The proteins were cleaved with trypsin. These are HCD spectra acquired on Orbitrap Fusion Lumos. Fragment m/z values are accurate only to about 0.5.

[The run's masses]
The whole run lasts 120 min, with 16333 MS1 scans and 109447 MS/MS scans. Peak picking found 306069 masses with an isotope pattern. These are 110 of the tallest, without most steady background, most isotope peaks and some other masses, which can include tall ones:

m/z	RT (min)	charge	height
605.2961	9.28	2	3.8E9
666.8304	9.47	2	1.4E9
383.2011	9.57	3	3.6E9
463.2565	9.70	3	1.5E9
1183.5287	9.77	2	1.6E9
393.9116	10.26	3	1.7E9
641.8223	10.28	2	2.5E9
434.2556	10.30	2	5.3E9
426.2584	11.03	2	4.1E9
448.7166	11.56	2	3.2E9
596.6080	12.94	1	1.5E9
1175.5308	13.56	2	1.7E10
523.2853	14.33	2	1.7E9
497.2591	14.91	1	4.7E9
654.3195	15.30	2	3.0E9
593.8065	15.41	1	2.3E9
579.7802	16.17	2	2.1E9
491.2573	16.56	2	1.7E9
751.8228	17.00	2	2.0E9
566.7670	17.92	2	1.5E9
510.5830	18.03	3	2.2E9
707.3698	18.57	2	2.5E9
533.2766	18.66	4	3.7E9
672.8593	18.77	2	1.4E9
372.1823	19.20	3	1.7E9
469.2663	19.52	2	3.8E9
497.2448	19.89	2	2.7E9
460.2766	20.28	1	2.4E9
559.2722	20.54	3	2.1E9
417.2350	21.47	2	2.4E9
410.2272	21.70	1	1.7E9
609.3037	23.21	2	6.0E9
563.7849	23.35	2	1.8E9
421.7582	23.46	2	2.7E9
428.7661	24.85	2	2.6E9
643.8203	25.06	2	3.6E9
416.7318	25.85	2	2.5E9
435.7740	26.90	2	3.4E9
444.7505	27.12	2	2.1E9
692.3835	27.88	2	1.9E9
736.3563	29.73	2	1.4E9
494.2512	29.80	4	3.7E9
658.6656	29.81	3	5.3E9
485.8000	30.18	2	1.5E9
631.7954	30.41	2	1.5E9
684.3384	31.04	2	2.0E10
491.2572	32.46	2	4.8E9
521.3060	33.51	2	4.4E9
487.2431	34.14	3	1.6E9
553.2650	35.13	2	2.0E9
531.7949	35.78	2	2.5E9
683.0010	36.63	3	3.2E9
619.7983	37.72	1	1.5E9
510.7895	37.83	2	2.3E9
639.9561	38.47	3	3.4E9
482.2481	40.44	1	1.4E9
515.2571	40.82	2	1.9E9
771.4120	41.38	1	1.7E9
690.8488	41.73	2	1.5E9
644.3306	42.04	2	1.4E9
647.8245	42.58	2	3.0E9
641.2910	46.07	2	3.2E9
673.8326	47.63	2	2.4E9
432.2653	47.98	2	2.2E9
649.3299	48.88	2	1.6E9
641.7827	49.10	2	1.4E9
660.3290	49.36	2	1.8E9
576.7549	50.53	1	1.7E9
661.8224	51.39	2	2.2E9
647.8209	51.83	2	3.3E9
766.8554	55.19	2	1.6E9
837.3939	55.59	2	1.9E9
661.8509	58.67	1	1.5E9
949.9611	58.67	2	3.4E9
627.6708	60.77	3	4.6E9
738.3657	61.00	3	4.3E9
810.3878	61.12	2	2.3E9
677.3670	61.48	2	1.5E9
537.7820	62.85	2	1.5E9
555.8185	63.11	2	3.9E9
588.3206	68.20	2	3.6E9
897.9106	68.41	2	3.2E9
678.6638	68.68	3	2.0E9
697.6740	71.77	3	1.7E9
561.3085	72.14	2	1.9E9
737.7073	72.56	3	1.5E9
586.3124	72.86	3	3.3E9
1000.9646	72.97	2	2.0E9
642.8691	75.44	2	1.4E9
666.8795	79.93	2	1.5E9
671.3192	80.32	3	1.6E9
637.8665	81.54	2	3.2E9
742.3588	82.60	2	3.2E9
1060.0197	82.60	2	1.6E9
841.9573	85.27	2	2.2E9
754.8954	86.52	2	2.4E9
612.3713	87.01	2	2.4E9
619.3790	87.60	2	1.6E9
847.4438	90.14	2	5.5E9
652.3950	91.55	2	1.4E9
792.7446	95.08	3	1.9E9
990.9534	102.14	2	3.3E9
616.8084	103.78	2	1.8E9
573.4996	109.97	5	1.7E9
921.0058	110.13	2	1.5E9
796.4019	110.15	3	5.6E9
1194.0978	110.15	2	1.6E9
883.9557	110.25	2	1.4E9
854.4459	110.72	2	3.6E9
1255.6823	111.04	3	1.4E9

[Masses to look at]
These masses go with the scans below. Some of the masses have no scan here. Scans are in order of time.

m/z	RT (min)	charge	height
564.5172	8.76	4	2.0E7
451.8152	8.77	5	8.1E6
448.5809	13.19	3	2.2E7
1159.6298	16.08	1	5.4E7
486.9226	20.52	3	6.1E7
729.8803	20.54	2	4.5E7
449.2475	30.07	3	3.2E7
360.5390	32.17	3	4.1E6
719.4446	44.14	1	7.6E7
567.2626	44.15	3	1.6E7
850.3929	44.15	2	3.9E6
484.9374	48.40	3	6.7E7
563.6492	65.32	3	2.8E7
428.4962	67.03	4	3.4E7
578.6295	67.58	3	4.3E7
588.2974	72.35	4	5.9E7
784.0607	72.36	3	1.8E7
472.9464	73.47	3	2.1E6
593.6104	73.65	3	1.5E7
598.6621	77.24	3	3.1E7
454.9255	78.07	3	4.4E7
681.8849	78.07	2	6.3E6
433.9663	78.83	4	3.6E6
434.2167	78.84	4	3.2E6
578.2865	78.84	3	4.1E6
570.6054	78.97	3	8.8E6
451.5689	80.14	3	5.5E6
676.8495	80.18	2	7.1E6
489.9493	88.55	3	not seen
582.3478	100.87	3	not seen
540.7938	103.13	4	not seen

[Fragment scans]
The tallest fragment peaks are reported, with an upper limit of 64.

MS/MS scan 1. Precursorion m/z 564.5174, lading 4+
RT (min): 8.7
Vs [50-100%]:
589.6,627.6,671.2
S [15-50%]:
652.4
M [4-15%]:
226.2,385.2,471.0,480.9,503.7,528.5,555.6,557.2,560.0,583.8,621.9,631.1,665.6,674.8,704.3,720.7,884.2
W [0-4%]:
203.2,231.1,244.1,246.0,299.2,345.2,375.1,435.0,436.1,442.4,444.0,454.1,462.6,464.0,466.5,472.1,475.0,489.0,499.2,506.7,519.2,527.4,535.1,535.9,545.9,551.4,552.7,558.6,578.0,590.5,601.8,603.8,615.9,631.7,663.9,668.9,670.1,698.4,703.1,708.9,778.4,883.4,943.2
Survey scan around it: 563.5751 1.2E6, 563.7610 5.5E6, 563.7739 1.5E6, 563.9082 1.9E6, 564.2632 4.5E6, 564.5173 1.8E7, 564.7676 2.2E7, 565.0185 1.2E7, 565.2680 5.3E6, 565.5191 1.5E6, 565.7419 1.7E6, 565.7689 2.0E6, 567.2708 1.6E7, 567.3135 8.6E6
Annotation: 385.2 = y7++; 603.8 = y12++; 652.4 = y13++ +P; 720.7 = y14++ +H; 778.4 = y15++ +D; 884.2 = y17++ +PN; 589.6 = y17+++; 627.6 = y18+++ +N; 704.3 = y20+++ +VM; 244.1 = b3 +GSV; 226.2 = b3-H2O; 671.2 = y19+++ or b14-NH3++; 560.0 = p-H2O++++
Top hit: GSVMNPNDHPHGGGEGRQPVGR (98%)

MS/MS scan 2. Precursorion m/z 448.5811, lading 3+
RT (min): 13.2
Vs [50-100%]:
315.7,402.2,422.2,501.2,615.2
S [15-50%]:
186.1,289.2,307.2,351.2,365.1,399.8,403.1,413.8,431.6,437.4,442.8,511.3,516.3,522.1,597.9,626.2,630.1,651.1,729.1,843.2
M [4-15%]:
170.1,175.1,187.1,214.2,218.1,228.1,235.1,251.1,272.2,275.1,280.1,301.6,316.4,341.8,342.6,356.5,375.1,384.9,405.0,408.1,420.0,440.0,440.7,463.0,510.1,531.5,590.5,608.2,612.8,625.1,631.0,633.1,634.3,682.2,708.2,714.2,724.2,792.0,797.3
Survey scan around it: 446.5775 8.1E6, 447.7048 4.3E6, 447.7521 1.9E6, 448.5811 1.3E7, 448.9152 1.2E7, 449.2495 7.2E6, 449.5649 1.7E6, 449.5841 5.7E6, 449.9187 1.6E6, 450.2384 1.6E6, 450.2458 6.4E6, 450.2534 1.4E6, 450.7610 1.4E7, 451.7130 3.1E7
Annotation: 175.1 = y1 +R; 402.2 = y3 +LN; 501.2 = y4 +V; 251.1 = y4++; 615.2 = y5 +N; 714.2 = y6 +V; 608.2 = y10++; 516.3 = b5; 630.1 = b6 +N; 315.7 = b6++; 729.1 = b7 +V; 365.1 = b7++; 843.2 = b8 +N; 422.2 = b8++; 375.1 = a4; 442.8 = p-H2O+++; 631.0 = b6 isotope
Top hit: GAHHLNVNVLNR (99%)

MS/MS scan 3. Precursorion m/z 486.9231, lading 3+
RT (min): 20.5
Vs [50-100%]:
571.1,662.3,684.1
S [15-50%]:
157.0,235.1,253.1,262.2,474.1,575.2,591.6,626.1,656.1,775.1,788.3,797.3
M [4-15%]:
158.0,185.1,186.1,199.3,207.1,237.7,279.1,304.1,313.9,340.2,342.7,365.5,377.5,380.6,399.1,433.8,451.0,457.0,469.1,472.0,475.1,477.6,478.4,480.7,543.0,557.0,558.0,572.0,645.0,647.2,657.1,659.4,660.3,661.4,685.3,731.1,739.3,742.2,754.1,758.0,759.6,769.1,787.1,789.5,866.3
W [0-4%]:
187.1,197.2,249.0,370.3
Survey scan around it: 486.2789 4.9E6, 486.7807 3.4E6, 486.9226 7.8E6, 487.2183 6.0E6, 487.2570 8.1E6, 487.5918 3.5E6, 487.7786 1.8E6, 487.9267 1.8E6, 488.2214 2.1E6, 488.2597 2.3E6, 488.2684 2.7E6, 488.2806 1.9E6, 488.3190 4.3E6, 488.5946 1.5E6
Annotation: 262.2 = y2 +SR; 474.1 = y4 +PD; 237.7 = y4++; 575.2 = y5 +T; 662.3 = y6 +S; 775.1 = y7 +I; 472.0 = b4; 571.1 = b5 +V; 684.1 = b6 +I; 342.7 = b6++; 797.3 = b7 +I; 399.1 = b7++; 157.0 = y1-H2O; 433.8 = b8-H2O++; 475.1 = y4 isotope; 572.0 = b5 isotope; 685.3 = b6 isotope
Top hit: RGEEVIISTPDSR (99%)

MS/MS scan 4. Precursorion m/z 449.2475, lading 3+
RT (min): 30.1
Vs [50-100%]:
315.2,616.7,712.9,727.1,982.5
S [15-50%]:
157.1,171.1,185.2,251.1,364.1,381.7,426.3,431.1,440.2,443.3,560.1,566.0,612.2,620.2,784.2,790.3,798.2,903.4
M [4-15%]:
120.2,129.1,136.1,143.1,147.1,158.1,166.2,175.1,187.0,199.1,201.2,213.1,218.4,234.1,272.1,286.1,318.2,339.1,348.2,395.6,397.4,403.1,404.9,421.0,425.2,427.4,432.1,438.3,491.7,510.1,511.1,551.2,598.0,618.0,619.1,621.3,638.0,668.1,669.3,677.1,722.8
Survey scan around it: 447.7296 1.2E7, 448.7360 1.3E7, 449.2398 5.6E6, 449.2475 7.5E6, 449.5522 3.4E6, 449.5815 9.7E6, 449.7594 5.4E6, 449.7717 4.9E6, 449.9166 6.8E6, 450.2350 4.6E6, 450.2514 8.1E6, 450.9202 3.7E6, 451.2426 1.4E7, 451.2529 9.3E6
Annotation: 147.1 = y1 +K; 315.2 = y3 +PA; 784.2 = y6 +C[Nethylmaleimide]IQ; 982.5 = y8 +PT; 491.7 = y8++; 560.1 = y9++ +H; 616.7 = y10++ +L; 364.1 = b3 +ILH; 790.3 = b6 +PTC[Nethylmaleimide]; 395.6 = b6++; 903.4 = b7 +I; 129.1 = y1-H2O; 425.2 = y4-H2O; 199.1 = a2
Top hit: ILHPTC[Nethylmaleimide]IQPAK (99%)

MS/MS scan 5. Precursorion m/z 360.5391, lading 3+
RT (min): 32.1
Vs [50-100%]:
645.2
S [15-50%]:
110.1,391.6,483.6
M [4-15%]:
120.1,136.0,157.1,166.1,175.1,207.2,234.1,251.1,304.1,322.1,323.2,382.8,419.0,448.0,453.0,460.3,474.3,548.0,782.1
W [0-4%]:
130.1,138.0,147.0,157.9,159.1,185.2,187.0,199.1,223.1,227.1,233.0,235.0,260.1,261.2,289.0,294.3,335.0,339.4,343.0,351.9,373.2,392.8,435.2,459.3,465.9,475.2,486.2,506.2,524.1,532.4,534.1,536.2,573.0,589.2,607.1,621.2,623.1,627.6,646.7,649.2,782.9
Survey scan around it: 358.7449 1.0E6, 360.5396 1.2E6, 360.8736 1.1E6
Annotation: 175.1 = y1 +R; 419.0 = y3 +IM; 548.0 = y4 +E; 645.2 = y5 +P; 782.1 = y6 +H; 391.6 = y6++; 448.0 = y7++ +I; 483.6 = y8++ +A; 382.8 = y6-H2O++; 322.1 = b6-H2O++; 157.1 = a2 or y1-H2O; 110.1 = Imm-H; 782.9 = y6 isotope
Top hit: LAIHPEIMR (99%)

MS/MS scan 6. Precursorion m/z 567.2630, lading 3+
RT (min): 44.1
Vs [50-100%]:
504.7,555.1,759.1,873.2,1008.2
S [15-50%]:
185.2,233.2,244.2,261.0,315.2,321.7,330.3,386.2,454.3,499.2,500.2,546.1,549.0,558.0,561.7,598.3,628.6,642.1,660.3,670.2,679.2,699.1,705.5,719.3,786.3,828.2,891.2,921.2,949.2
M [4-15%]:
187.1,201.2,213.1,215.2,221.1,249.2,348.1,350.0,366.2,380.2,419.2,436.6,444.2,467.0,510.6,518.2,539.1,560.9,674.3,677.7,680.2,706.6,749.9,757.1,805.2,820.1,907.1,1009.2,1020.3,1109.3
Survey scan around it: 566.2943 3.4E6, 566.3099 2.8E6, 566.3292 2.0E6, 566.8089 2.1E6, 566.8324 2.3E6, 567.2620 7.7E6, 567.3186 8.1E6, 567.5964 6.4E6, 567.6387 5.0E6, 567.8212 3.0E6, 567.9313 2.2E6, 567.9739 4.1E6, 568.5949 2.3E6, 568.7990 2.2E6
Annotation: 454.3 = y4; 504.7 = y9++; 555.1 = y10++ +T; 679.2 = y12++ +TF; 786.3 = y14++ +DV; 244.2 = b3 +AGD; 444.2 = b5 +VT; 674.3 = b7-H2O
Top hit: AGDVTFTPDGC[Nethylmaleimide]GHGLK (90%)

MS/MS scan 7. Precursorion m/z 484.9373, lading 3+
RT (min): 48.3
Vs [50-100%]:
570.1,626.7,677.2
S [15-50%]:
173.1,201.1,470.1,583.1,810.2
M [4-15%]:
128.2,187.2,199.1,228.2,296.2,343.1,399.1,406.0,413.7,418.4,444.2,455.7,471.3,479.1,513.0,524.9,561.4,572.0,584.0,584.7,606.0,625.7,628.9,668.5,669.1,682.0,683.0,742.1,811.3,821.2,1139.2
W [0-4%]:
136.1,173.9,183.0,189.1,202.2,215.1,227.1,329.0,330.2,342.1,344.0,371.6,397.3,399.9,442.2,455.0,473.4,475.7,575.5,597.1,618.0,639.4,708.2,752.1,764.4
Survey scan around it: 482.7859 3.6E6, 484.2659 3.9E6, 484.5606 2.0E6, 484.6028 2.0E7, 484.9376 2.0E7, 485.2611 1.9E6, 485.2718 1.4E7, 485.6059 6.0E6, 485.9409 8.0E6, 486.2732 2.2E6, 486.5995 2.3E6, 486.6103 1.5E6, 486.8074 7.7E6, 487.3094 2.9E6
Annotation: 399.1 = y3 +HSR; 470.1 = y4 +A; 583.1 = y5 +L; 810.2 = y7 +QV; 513.0 = y9++ +DV; 570.1 = y10++ +N; 626.7 = y11++ +L; 677.2 = y12++ +T; 201.1 = b2 +VT; 639.4 = b12++; 183.0 = b2-H2O; 173.1 = a2; 471.3 = y4 isotope; 584.0 = y5 isotope
Top hit: VTLNDVQVLAHSR picked at isotope +1 (99%)

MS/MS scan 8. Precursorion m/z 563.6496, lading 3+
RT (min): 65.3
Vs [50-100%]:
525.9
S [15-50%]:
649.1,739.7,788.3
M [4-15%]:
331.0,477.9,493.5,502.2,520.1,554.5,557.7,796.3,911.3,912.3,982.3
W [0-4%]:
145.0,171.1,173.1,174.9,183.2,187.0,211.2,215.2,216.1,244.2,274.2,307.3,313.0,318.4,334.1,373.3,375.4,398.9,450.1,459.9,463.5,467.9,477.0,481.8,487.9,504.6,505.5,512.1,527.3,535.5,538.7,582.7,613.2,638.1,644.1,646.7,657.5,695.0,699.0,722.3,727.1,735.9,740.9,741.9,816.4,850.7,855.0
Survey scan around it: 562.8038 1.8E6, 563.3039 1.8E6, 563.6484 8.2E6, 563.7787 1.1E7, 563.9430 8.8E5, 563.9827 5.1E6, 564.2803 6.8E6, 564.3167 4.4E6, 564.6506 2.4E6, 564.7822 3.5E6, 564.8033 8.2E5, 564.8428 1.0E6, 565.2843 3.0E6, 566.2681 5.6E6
Annotation: 911.3 = y8; 582.7 = y10++ +RP; 739.7 = y12++ +WQ; 788.3 = y13++ +P; 525.9 = y13+++; 211.2 = b2 +LP; 481.8 = b8++; 538.7 = b9++ +N; 520.1 = y13-H2O+++; 649.1 = b11-H2O++; 183.2 = a2; 557.7 = p-H2O+++; 912.3 = y8 isotope
Top hit: LPWQRPALNTHLSR (99%)

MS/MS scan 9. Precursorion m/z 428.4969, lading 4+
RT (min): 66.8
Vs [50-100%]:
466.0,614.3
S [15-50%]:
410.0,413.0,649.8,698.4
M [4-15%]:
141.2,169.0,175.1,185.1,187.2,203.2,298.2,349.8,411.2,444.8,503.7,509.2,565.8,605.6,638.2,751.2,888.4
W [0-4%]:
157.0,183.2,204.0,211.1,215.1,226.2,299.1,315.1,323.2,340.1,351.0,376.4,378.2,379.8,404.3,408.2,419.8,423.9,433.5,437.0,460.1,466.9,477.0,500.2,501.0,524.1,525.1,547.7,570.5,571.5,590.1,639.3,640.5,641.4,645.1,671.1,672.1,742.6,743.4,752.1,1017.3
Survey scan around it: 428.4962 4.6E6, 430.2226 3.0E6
Annotation: 175.1 = y1 +R; 524.1 = y4 +LHV; 638.2 = y5 +N; 751.2 = y6 +I; 376.4 = y6++; 888.4 = y7 +H; 444.8 = y7++; 509.2 = y8++ +E; 565.8 = y9++ +L; 614.3 = y10++ +P; 410.0 = y10+++; 649.8 = y11++ +A; 698.4 = y12++ +P; 466.0 = y12+++; 503.7 = y13+++ +L; 203.2 = b2 +TT; 413.0 = b4 +LP; 157.0 = y1-H2O; 185.1 = b2-H2O; 298.2 = b3-H2O; 639.3 = y5 isotope; 752.1 = y6 isotope
Top hit: TTLPAPLEHINLHVR (99%)

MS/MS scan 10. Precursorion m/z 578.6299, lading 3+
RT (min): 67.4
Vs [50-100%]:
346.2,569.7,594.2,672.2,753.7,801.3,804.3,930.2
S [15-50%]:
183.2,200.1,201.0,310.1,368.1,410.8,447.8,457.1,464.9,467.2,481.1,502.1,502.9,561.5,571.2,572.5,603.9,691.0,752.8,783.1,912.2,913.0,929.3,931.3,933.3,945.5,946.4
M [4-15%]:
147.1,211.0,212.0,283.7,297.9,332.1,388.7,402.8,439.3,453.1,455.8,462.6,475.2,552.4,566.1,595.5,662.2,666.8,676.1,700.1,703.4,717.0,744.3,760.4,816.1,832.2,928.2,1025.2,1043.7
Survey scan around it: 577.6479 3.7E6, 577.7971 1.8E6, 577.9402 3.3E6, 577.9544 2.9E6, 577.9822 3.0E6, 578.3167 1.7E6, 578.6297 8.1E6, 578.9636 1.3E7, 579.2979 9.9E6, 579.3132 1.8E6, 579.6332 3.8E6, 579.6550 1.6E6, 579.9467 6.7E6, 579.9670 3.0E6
Annotation: 147.1 = y1 +K; 310.1 = y2 +Y; 457.1 = y3 +F; 571.2 = y4 +N; 672.2 = y5 +T; 801.3 = y6 +E; 930.2 = y7 +E; 752.8 = y12++; 368.1 = b3 +TEH; 481.1 = b4 +I; 594.2 = b5 +L; 346.2 = b6++ +P; 804.3 = b7 +L; 402.8 = b7++; 933.3 = b8 +E; 467.2 = b8++; 453.1 = a4; 572.5 = p-H2O+++; 931.3 = y7 isotope
Top hit: TEHILPLEETNFYK (99%)

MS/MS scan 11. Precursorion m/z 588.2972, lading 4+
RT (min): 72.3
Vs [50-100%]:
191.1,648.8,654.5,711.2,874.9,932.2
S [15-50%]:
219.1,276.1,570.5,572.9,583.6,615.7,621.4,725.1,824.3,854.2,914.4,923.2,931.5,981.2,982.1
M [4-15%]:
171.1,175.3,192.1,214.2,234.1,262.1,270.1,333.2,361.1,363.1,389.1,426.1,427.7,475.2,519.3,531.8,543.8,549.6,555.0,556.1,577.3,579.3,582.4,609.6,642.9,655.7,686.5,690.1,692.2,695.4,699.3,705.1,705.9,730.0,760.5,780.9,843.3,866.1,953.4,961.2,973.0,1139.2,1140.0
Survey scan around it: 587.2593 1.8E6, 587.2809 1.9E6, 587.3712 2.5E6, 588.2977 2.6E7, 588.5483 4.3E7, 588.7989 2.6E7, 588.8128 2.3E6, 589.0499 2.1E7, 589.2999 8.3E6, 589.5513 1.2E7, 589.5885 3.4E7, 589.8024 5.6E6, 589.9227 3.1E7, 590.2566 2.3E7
Annotation: 426.1 = y3 +NHR; 555.0 = y4 +E; 725.1 = y6 +GL; 363.1 = y6++; 854.2 = y7 +E; 427.7 = y7++; 953.4 = y8 +V; 1139.2 = y9 +W; 570.5 = y9++; 695.4 = y11++ +HI; 780.9 = y13++ +GN; 824.3 = y14++ +S; 874.9 = y15++ +T; 932.2 = y16++ +N; 981.2 = y17++ +V; 654.5 = y17+++; 711.2 = y19+++ +GI; 1140.0 = y20++ +F; 219.1 = b2 +AF; 276.1 = b3 +G; 389.1 = b4 +I; 961.2 = b10; 549.6 = b11++ +H; 699.3 = b13++ +IW; 191.1 = a2; 361.1 = a4; 973.0 = y17-NH3++ or y17-H2O++
Top hit: AFGIVNTSGNHIWVEGLENHR (99%)

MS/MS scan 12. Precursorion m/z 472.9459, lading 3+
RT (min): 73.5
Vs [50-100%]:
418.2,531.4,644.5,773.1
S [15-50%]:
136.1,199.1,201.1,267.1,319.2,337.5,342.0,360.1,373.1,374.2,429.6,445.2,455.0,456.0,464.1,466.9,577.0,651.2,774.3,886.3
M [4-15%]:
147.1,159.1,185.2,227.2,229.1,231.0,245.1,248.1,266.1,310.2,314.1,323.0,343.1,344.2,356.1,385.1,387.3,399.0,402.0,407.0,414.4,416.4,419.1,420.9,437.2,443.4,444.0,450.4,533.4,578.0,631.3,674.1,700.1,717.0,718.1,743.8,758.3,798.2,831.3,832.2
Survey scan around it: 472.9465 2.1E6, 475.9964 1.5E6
Annotation: 147.1 = y1 +K; 248.1 = y2 +T; 319.2 = y3 +A; 418.2 = y4 +V; 531.4 = y5 +L; 266.1 = y5++; 644.5 = y6 +I; 323.0 = y6++; 420.9 = y8++ +PV; 464.1 = b3 +YYH; 674.1 = b5 +IP; 773.1 = b6 +V; 387.3 = b6++; 886.3 = b7 +I; 444.0 = b7++; 231.0 = y2-NH3; 466.9 = p-H2O+++; 136.1 = Imm-Y; 419.1 = y4 isotope; 774.3 = b6 isotope
Top hit: YYHIPVILVATK (99%)

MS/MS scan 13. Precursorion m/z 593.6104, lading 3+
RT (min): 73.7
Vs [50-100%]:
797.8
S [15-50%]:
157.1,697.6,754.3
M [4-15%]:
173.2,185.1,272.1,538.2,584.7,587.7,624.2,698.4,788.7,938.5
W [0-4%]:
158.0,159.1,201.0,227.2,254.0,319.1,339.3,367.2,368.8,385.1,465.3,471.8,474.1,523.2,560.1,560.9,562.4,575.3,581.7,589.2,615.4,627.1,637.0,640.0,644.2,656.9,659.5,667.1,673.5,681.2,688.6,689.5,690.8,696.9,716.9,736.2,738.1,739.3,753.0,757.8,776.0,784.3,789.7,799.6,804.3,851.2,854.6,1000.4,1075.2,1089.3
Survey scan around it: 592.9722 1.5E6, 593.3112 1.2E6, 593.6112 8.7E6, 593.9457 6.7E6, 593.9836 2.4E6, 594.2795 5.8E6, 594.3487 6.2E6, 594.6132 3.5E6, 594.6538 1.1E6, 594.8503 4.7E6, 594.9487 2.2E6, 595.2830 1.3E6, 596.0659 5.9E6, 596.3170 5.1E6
Annotation: 637.0 = y4; 938.5 = y7 +SDV; 538.2 = y8++ +H; 624.2 = y10++ +GD; 697.6 = y11++ +F; 754.3 = y12++ +I; 797.8 = y13++ +S; 185.1 = b2 +AL; 272.1 = b3 +S; 589.2 = b6 +IFG; 254.0 = b3-H2O; 367.2 = b4-H2O; 157.1 = a2 or y1-H2O; 587.7 = p-H2O+++
Top hit: ALSIFGDHSDVYAC[Nethylmaleimide]R (99%)

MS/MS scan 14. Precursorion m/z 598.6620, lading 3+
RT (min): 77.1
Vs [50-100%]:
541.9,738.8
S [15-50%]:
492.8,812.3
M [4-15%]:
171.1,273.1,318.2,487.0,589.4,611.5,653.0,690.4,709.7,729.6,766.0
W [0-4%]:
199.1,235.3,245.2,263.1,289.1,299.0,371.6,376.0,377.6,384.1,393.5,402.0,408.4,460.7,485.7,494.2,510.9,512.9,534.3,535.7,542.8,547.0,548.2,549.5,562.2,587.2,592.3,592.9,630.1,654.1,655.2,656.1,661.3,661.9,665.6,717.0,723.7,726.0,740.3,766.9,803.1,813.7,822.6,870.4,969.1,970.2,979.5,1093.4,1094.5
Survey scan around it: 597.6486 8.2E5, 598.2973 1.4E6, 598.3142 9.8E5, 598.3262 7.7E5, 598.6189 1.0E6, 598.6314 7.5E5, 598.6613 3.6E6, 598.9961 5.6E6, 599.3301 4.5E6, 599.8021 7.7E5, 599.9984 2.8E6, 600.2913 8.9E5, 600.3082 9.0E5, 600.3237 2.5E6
Annotation: 611.5 = y12++; 690.4 = y14++ +GT; 738.8 = y15++ +P; 492.8 = y15+++; 812.3 = y16++ +F; 541.9 = y16+++; 171.1 = b2 +AV; 318.2 = b3 +F; 653.0 = y13-H2O++; 740.3 = b8-H2O; 592.9 = p-H2O+++
Top hit: AVFPGTQGGPLMHVIAAK (98%)

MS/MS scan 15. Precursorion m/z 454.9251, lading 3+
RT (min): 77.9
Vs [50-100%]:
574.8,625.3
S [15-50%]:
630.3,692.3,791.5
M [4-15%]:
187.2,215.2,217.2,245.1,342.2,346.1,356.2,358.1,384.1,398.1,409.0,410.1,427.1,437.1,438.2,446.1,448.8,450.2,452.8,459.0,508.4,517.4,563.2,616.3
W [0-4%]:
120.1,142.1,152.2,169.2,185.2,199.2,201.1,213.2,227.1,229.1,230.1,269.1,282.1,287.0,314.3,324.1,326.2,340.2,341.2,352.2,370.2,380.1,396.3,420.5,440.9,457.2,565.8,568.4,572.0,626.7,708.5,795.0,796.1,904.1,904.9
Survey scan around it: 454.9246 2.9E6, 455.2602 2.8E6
Annotation: 450.2 = y3 +FRK; 563.2 = y4 +L; 692.3 = y5 +E; 791.5 = y6 +V; 396.3 = y6++; 452.8 = y7++ +L; 517.4 = y8++ +E; 574.8 = y9++ +D; 625.3 = y10++ +T; 215.2 = b2 +LT; 459.0 = b4 +DE; 187.2 = a2; 120.1 = Imm-F
Top hit: LTDELVELFRK (99%)

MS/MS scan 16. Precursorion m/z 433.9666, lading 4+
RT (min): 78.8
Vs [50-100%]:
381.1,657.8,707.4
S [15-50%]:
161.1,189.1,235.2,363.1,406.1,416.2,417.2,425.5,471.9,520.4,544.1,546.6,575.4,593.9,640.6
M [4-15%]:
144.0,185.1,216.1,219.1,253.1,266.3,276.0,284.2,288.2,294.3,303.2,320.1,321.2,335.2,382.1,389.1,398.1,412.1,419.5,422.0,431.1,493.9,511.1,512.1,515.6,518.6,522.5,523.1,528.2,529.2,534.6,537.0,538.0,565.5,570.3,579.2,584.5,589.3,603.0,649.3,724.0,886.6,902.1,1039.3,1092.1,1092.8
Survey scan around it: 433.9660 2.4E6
Annotation: 284.2 = y2 +HK; 381.1 = y3 +P; 528.2 = y4 +F; 520.4 = y8++; 584.5 = y9++ +Q; 657.8 = y10++ +F; 707.4 = y11++ +V; 515.6 = y12+++ +M; 189.1 = b2 +MG; 320.1 = b3 +M; 416.2 = b7++; 546.6 = b9++ +FN; 363.1 = y3-H2O; 161.1 = a2; 382.1 = y3 isotope
Top hit: MGMVFQHFNLFPHK (99%)

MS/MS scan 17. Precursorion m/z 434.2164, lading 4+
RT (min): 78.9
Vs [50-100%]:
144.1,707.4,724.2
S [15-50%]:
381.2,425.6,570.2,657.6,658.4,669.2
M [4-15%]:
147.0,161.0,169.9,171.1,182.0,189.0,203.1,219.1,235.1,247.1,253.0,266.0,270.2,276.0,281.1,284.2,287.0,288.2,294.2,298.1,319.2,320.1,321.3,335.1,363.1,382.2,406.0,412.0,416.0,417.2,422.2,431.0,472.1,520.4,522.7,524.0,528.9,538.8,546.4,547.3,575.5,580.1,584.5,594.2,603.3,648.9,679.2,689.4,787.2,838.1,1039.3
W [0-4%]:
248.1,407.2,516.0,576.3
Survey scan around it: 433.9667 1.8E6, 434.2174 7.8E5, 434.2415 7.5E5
Annotation: 147.0 = y1 +K; 284.2 = y2 +H; 381.2 = y3 +P; 520.4 = y8++; 584.5 = y9++ +Q; 707.4 = y11++ +VF; 189.0 = b2 +MG; 320.1 = b3 +M; 416.0 = b7++; 603.3 = b10++ +FNL; 363.1 = y3-H2O; 171.1 = b2-H2O; 161.0 = a2; 382.2 = y3 isotope
Top hit: MGMVFQHFNLFPHK picked at isotope +1 (99%)

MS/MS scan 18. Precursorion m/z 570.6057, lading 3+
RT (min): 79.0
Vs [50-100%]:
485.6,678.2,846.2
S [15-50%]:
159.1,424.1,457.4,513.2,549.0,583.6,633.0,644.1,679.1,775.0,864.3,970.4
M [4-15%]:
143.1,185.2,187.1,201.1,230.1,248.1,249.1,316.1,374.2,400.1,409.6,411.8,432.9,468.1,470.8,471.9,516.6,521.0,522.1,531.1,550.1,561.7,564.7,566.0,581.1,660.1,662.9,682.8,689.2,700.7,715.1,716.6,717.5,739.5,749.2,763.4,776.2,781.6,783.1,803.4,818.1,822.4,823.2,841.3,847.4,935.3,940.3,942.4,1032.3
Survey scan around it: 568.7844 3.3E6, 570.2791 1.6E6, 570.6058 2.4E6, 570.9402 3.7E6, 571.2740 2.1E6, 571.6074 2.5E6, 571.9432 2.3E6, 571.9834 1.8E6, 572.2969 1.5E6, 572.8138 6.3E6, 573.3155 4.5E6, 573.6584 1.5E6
Annotation: 248.1 = y2 +TK; 549.0 = y5 +TSI; 678.2 = y6 +E; 864.3 = y7 +W; 432.9 = y7++; 935.3 = y8 +A; 468.1 = y8++; 781.6 = y13++; 400.1 = b3 +FDH; 513.2 = b4 +I; 644.1 = b5 +M; 846.2 = b7 +MA; 424.1 = b7++; 1032.3 = b8 +W; 516.6 = b8++; 581.1 = b9++ +E; 230.1 = y2-H2O; 564.7 = p-H2O+++; 550.1 = y5 isotope; 679.1 = y6 isotope; 847.4 = b7 isotope
Top hit: FDHIMMAWETSITK (99%)

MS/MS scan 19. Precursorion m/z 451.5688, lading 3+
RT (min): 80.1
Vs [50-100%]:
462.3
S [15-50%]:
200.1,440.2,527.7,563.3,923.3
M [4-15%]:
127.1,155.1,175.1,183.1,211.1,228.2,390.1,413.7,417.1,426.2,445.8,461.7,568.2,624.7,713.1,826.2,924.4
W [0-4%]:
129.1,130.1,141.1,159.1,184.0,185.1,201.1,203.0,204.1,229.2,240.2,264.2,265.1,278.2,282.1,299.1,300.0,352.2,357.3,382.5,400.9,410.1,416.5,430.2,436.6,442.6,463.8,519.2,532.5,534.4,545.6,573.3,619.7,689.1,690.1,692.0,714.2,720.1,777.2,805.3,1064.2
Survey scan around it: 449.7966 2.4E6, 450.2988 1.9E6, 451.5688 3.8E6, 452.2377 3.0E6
Annotation: 390.1 = y3 +WGK; 713.1 = y5 +WH; 923.3 = y7 +PL; 462.3 = y7++; 527.7 = y8++ +M; 563.3 = y9++ +A; 619.7 = y10++ +L; 228.2 = b2 +NL; 299.1 = b3 +A; 200.1 = a2; 445.8 = p-H2O+++; 714.2 = y5 isotope; 924.4 = y7 isotope
Top hit: NLAMPLWHWGK (99%)

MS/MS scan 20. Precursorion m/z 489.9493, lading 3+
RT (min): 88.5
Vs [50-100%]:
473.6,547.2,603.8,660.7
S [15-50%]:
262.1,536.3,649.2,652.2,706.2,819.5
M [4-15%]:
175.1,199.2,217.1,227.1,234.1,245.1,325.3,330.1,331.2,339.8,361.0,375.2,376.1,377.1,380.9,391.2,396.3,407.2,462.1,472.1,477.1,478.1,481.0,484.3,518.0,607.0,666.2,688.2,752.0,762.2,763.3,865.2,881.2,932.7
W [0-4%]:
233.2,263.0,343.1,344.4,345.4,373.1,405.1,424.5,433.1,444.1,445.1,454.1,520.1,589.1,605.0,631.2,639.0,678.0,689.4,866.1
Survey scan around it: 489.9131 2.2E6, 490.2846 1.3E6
Annotation: 175.1 = y1 +R; 536.3 = y4 +ETM; 649.2 = y5 +I; 819.5 = b8; 932.7 = b9 +I; 407.2 = y3 or b4; 706.2 = y12++ or b7
Top hit: GVLHLSVLIETMR (99%)

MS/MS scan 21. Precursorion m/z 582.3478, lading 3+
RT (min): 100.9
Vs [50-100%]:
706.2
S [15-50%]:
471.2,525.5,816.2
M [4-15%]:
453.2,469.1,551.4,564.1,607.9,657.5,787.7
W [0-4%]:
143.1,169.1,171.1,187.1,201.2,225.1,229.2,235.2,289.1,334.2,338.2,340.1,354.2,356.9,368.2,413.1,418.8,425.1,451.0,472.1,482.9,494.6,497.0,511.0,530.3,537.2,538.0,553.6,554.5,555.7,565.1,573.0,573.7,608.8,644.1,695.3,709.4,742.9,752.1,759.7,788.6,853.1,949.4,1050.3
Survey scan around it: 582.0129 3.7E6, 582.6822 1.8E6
Annotation: 551.4 = y10++; 607.9 = y11++ +L; 657.5 = y12++ +V; 706.2 = y13++ +P; 471.2 = y13+++; 787.7 = y14++ +Y; 525.5 = y14+++; 816.2 = y15++ +G; 334.2 = b3 +IGY
Top hit: IGYPVLIRPSFVLGGR picked at isotope +1 (99%)

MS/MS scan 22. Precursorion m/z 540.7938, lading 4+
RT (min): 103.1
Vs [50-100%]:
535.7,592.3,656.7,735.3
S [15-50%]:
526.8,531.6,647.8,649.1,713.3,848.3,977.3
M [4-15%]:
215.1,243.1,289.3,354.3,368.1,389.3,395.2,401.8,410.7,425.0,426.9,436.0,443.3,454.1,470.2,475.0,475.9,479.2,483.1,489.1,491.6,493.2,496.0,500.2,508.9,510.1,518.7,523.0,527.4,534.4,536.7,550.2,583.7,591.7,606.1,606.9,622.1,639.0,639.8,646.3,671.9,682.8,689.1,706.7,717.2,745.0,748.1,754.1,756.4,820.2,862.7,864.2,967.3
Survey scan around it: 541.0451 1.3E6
Annotation: 436.0 = y4; 550.2 = y5 +N; 649.1 = y6 +V; 748.1 = y7 +V; 443.3 = y8++ +H; 500.2 = y9++ +N; 535.7 = y10++ +A; 592.3 = y11++ +I; 656.7 = y12++ +E; 713.3 = y13++ +I; 475.9 = y13+++; 967.3 = y17++; 493.2 = b4; 606.1 = b5 +L; 735.3 = b6 +E; 368.1 = b6++; 848.3 = b7 +I; 977.3 = b8 +E; 489.1 = b8++; 706.7 = b12++; 756.4 = b13++ +V; 862.7 = b15++ +VN; 647.8 = y12-H2O++; 475.0 = b4-H2O; 717.2 = b6-H2O
Top hit: LLHELEIEIANHVVNFGGR (99%)

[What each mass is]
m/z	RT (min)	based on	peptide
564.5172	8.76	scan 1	GSVMNPNDHPHGGGEGRQPVGR
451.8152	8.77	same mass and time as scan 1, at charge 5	GSVMNPNDHPHGGGEGRQPVGR
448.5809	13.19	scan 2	GAHHLNVNVLNR
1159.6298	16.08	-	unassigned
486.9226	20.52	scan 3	RGEEVIISTPDSR
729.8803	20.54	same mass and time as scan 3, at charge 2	RGEEVIISTPDSR
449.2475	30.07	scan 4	ILHPTC[Nethylmaleimide]IQPAK
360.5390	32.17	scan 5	LAIHPEIMR
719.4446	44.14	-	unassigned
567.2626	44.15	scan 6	AGDVTFTPDGC[Nethylmaleimide]GHGLK
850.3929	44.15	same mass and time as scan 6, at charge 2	AGDVTFTPDGC[Nethylmaleimide]GHGLK
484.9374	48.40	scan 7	VTLNDVQVLAHSR picked at isotope +1
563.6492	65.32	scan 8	LPWQRPALNTHLSR
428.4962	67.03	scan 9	TTLPAPLEHINLHVR
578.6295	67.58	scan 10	TEHILPLEETNFYK
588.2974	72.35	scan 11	AFGIVNTSGNHIWVEGLENHR
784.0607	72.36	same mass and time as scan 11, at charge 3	AFGIVNTSGNHIWVEGLENHR
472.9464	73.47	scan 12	YYHIPVILVATK
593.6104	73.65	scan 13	ALSIFGDHSDVYAC[Nethylmaleimide]R
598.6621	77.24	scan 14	AVFPGTQGGPLMHVIAAK
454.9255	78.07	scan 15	LTDELVELFRK
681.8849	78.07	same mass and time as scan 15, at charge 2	LTDELVELFRK
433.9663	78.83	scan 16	MGMVFQHFNLFPHK
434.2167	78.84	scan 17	MGMVFQHFNLFPHK picked at isotope +1
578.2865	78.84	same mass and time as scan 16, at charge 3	MGMVFQHFNLFPHK
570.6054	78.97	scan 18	FDHIMMAWETSITK
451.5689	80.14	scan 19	NLAMPLWHWGK
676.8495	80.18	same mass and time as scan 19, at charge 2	NLAMPLWHWGK
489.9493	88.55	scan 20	GVLHLSVLIETMR
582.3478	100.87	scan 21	IGYPVLIRPSFVLGGR picked at isotope +1
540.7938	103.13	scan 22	LLHELEIEIANHVVNFGGR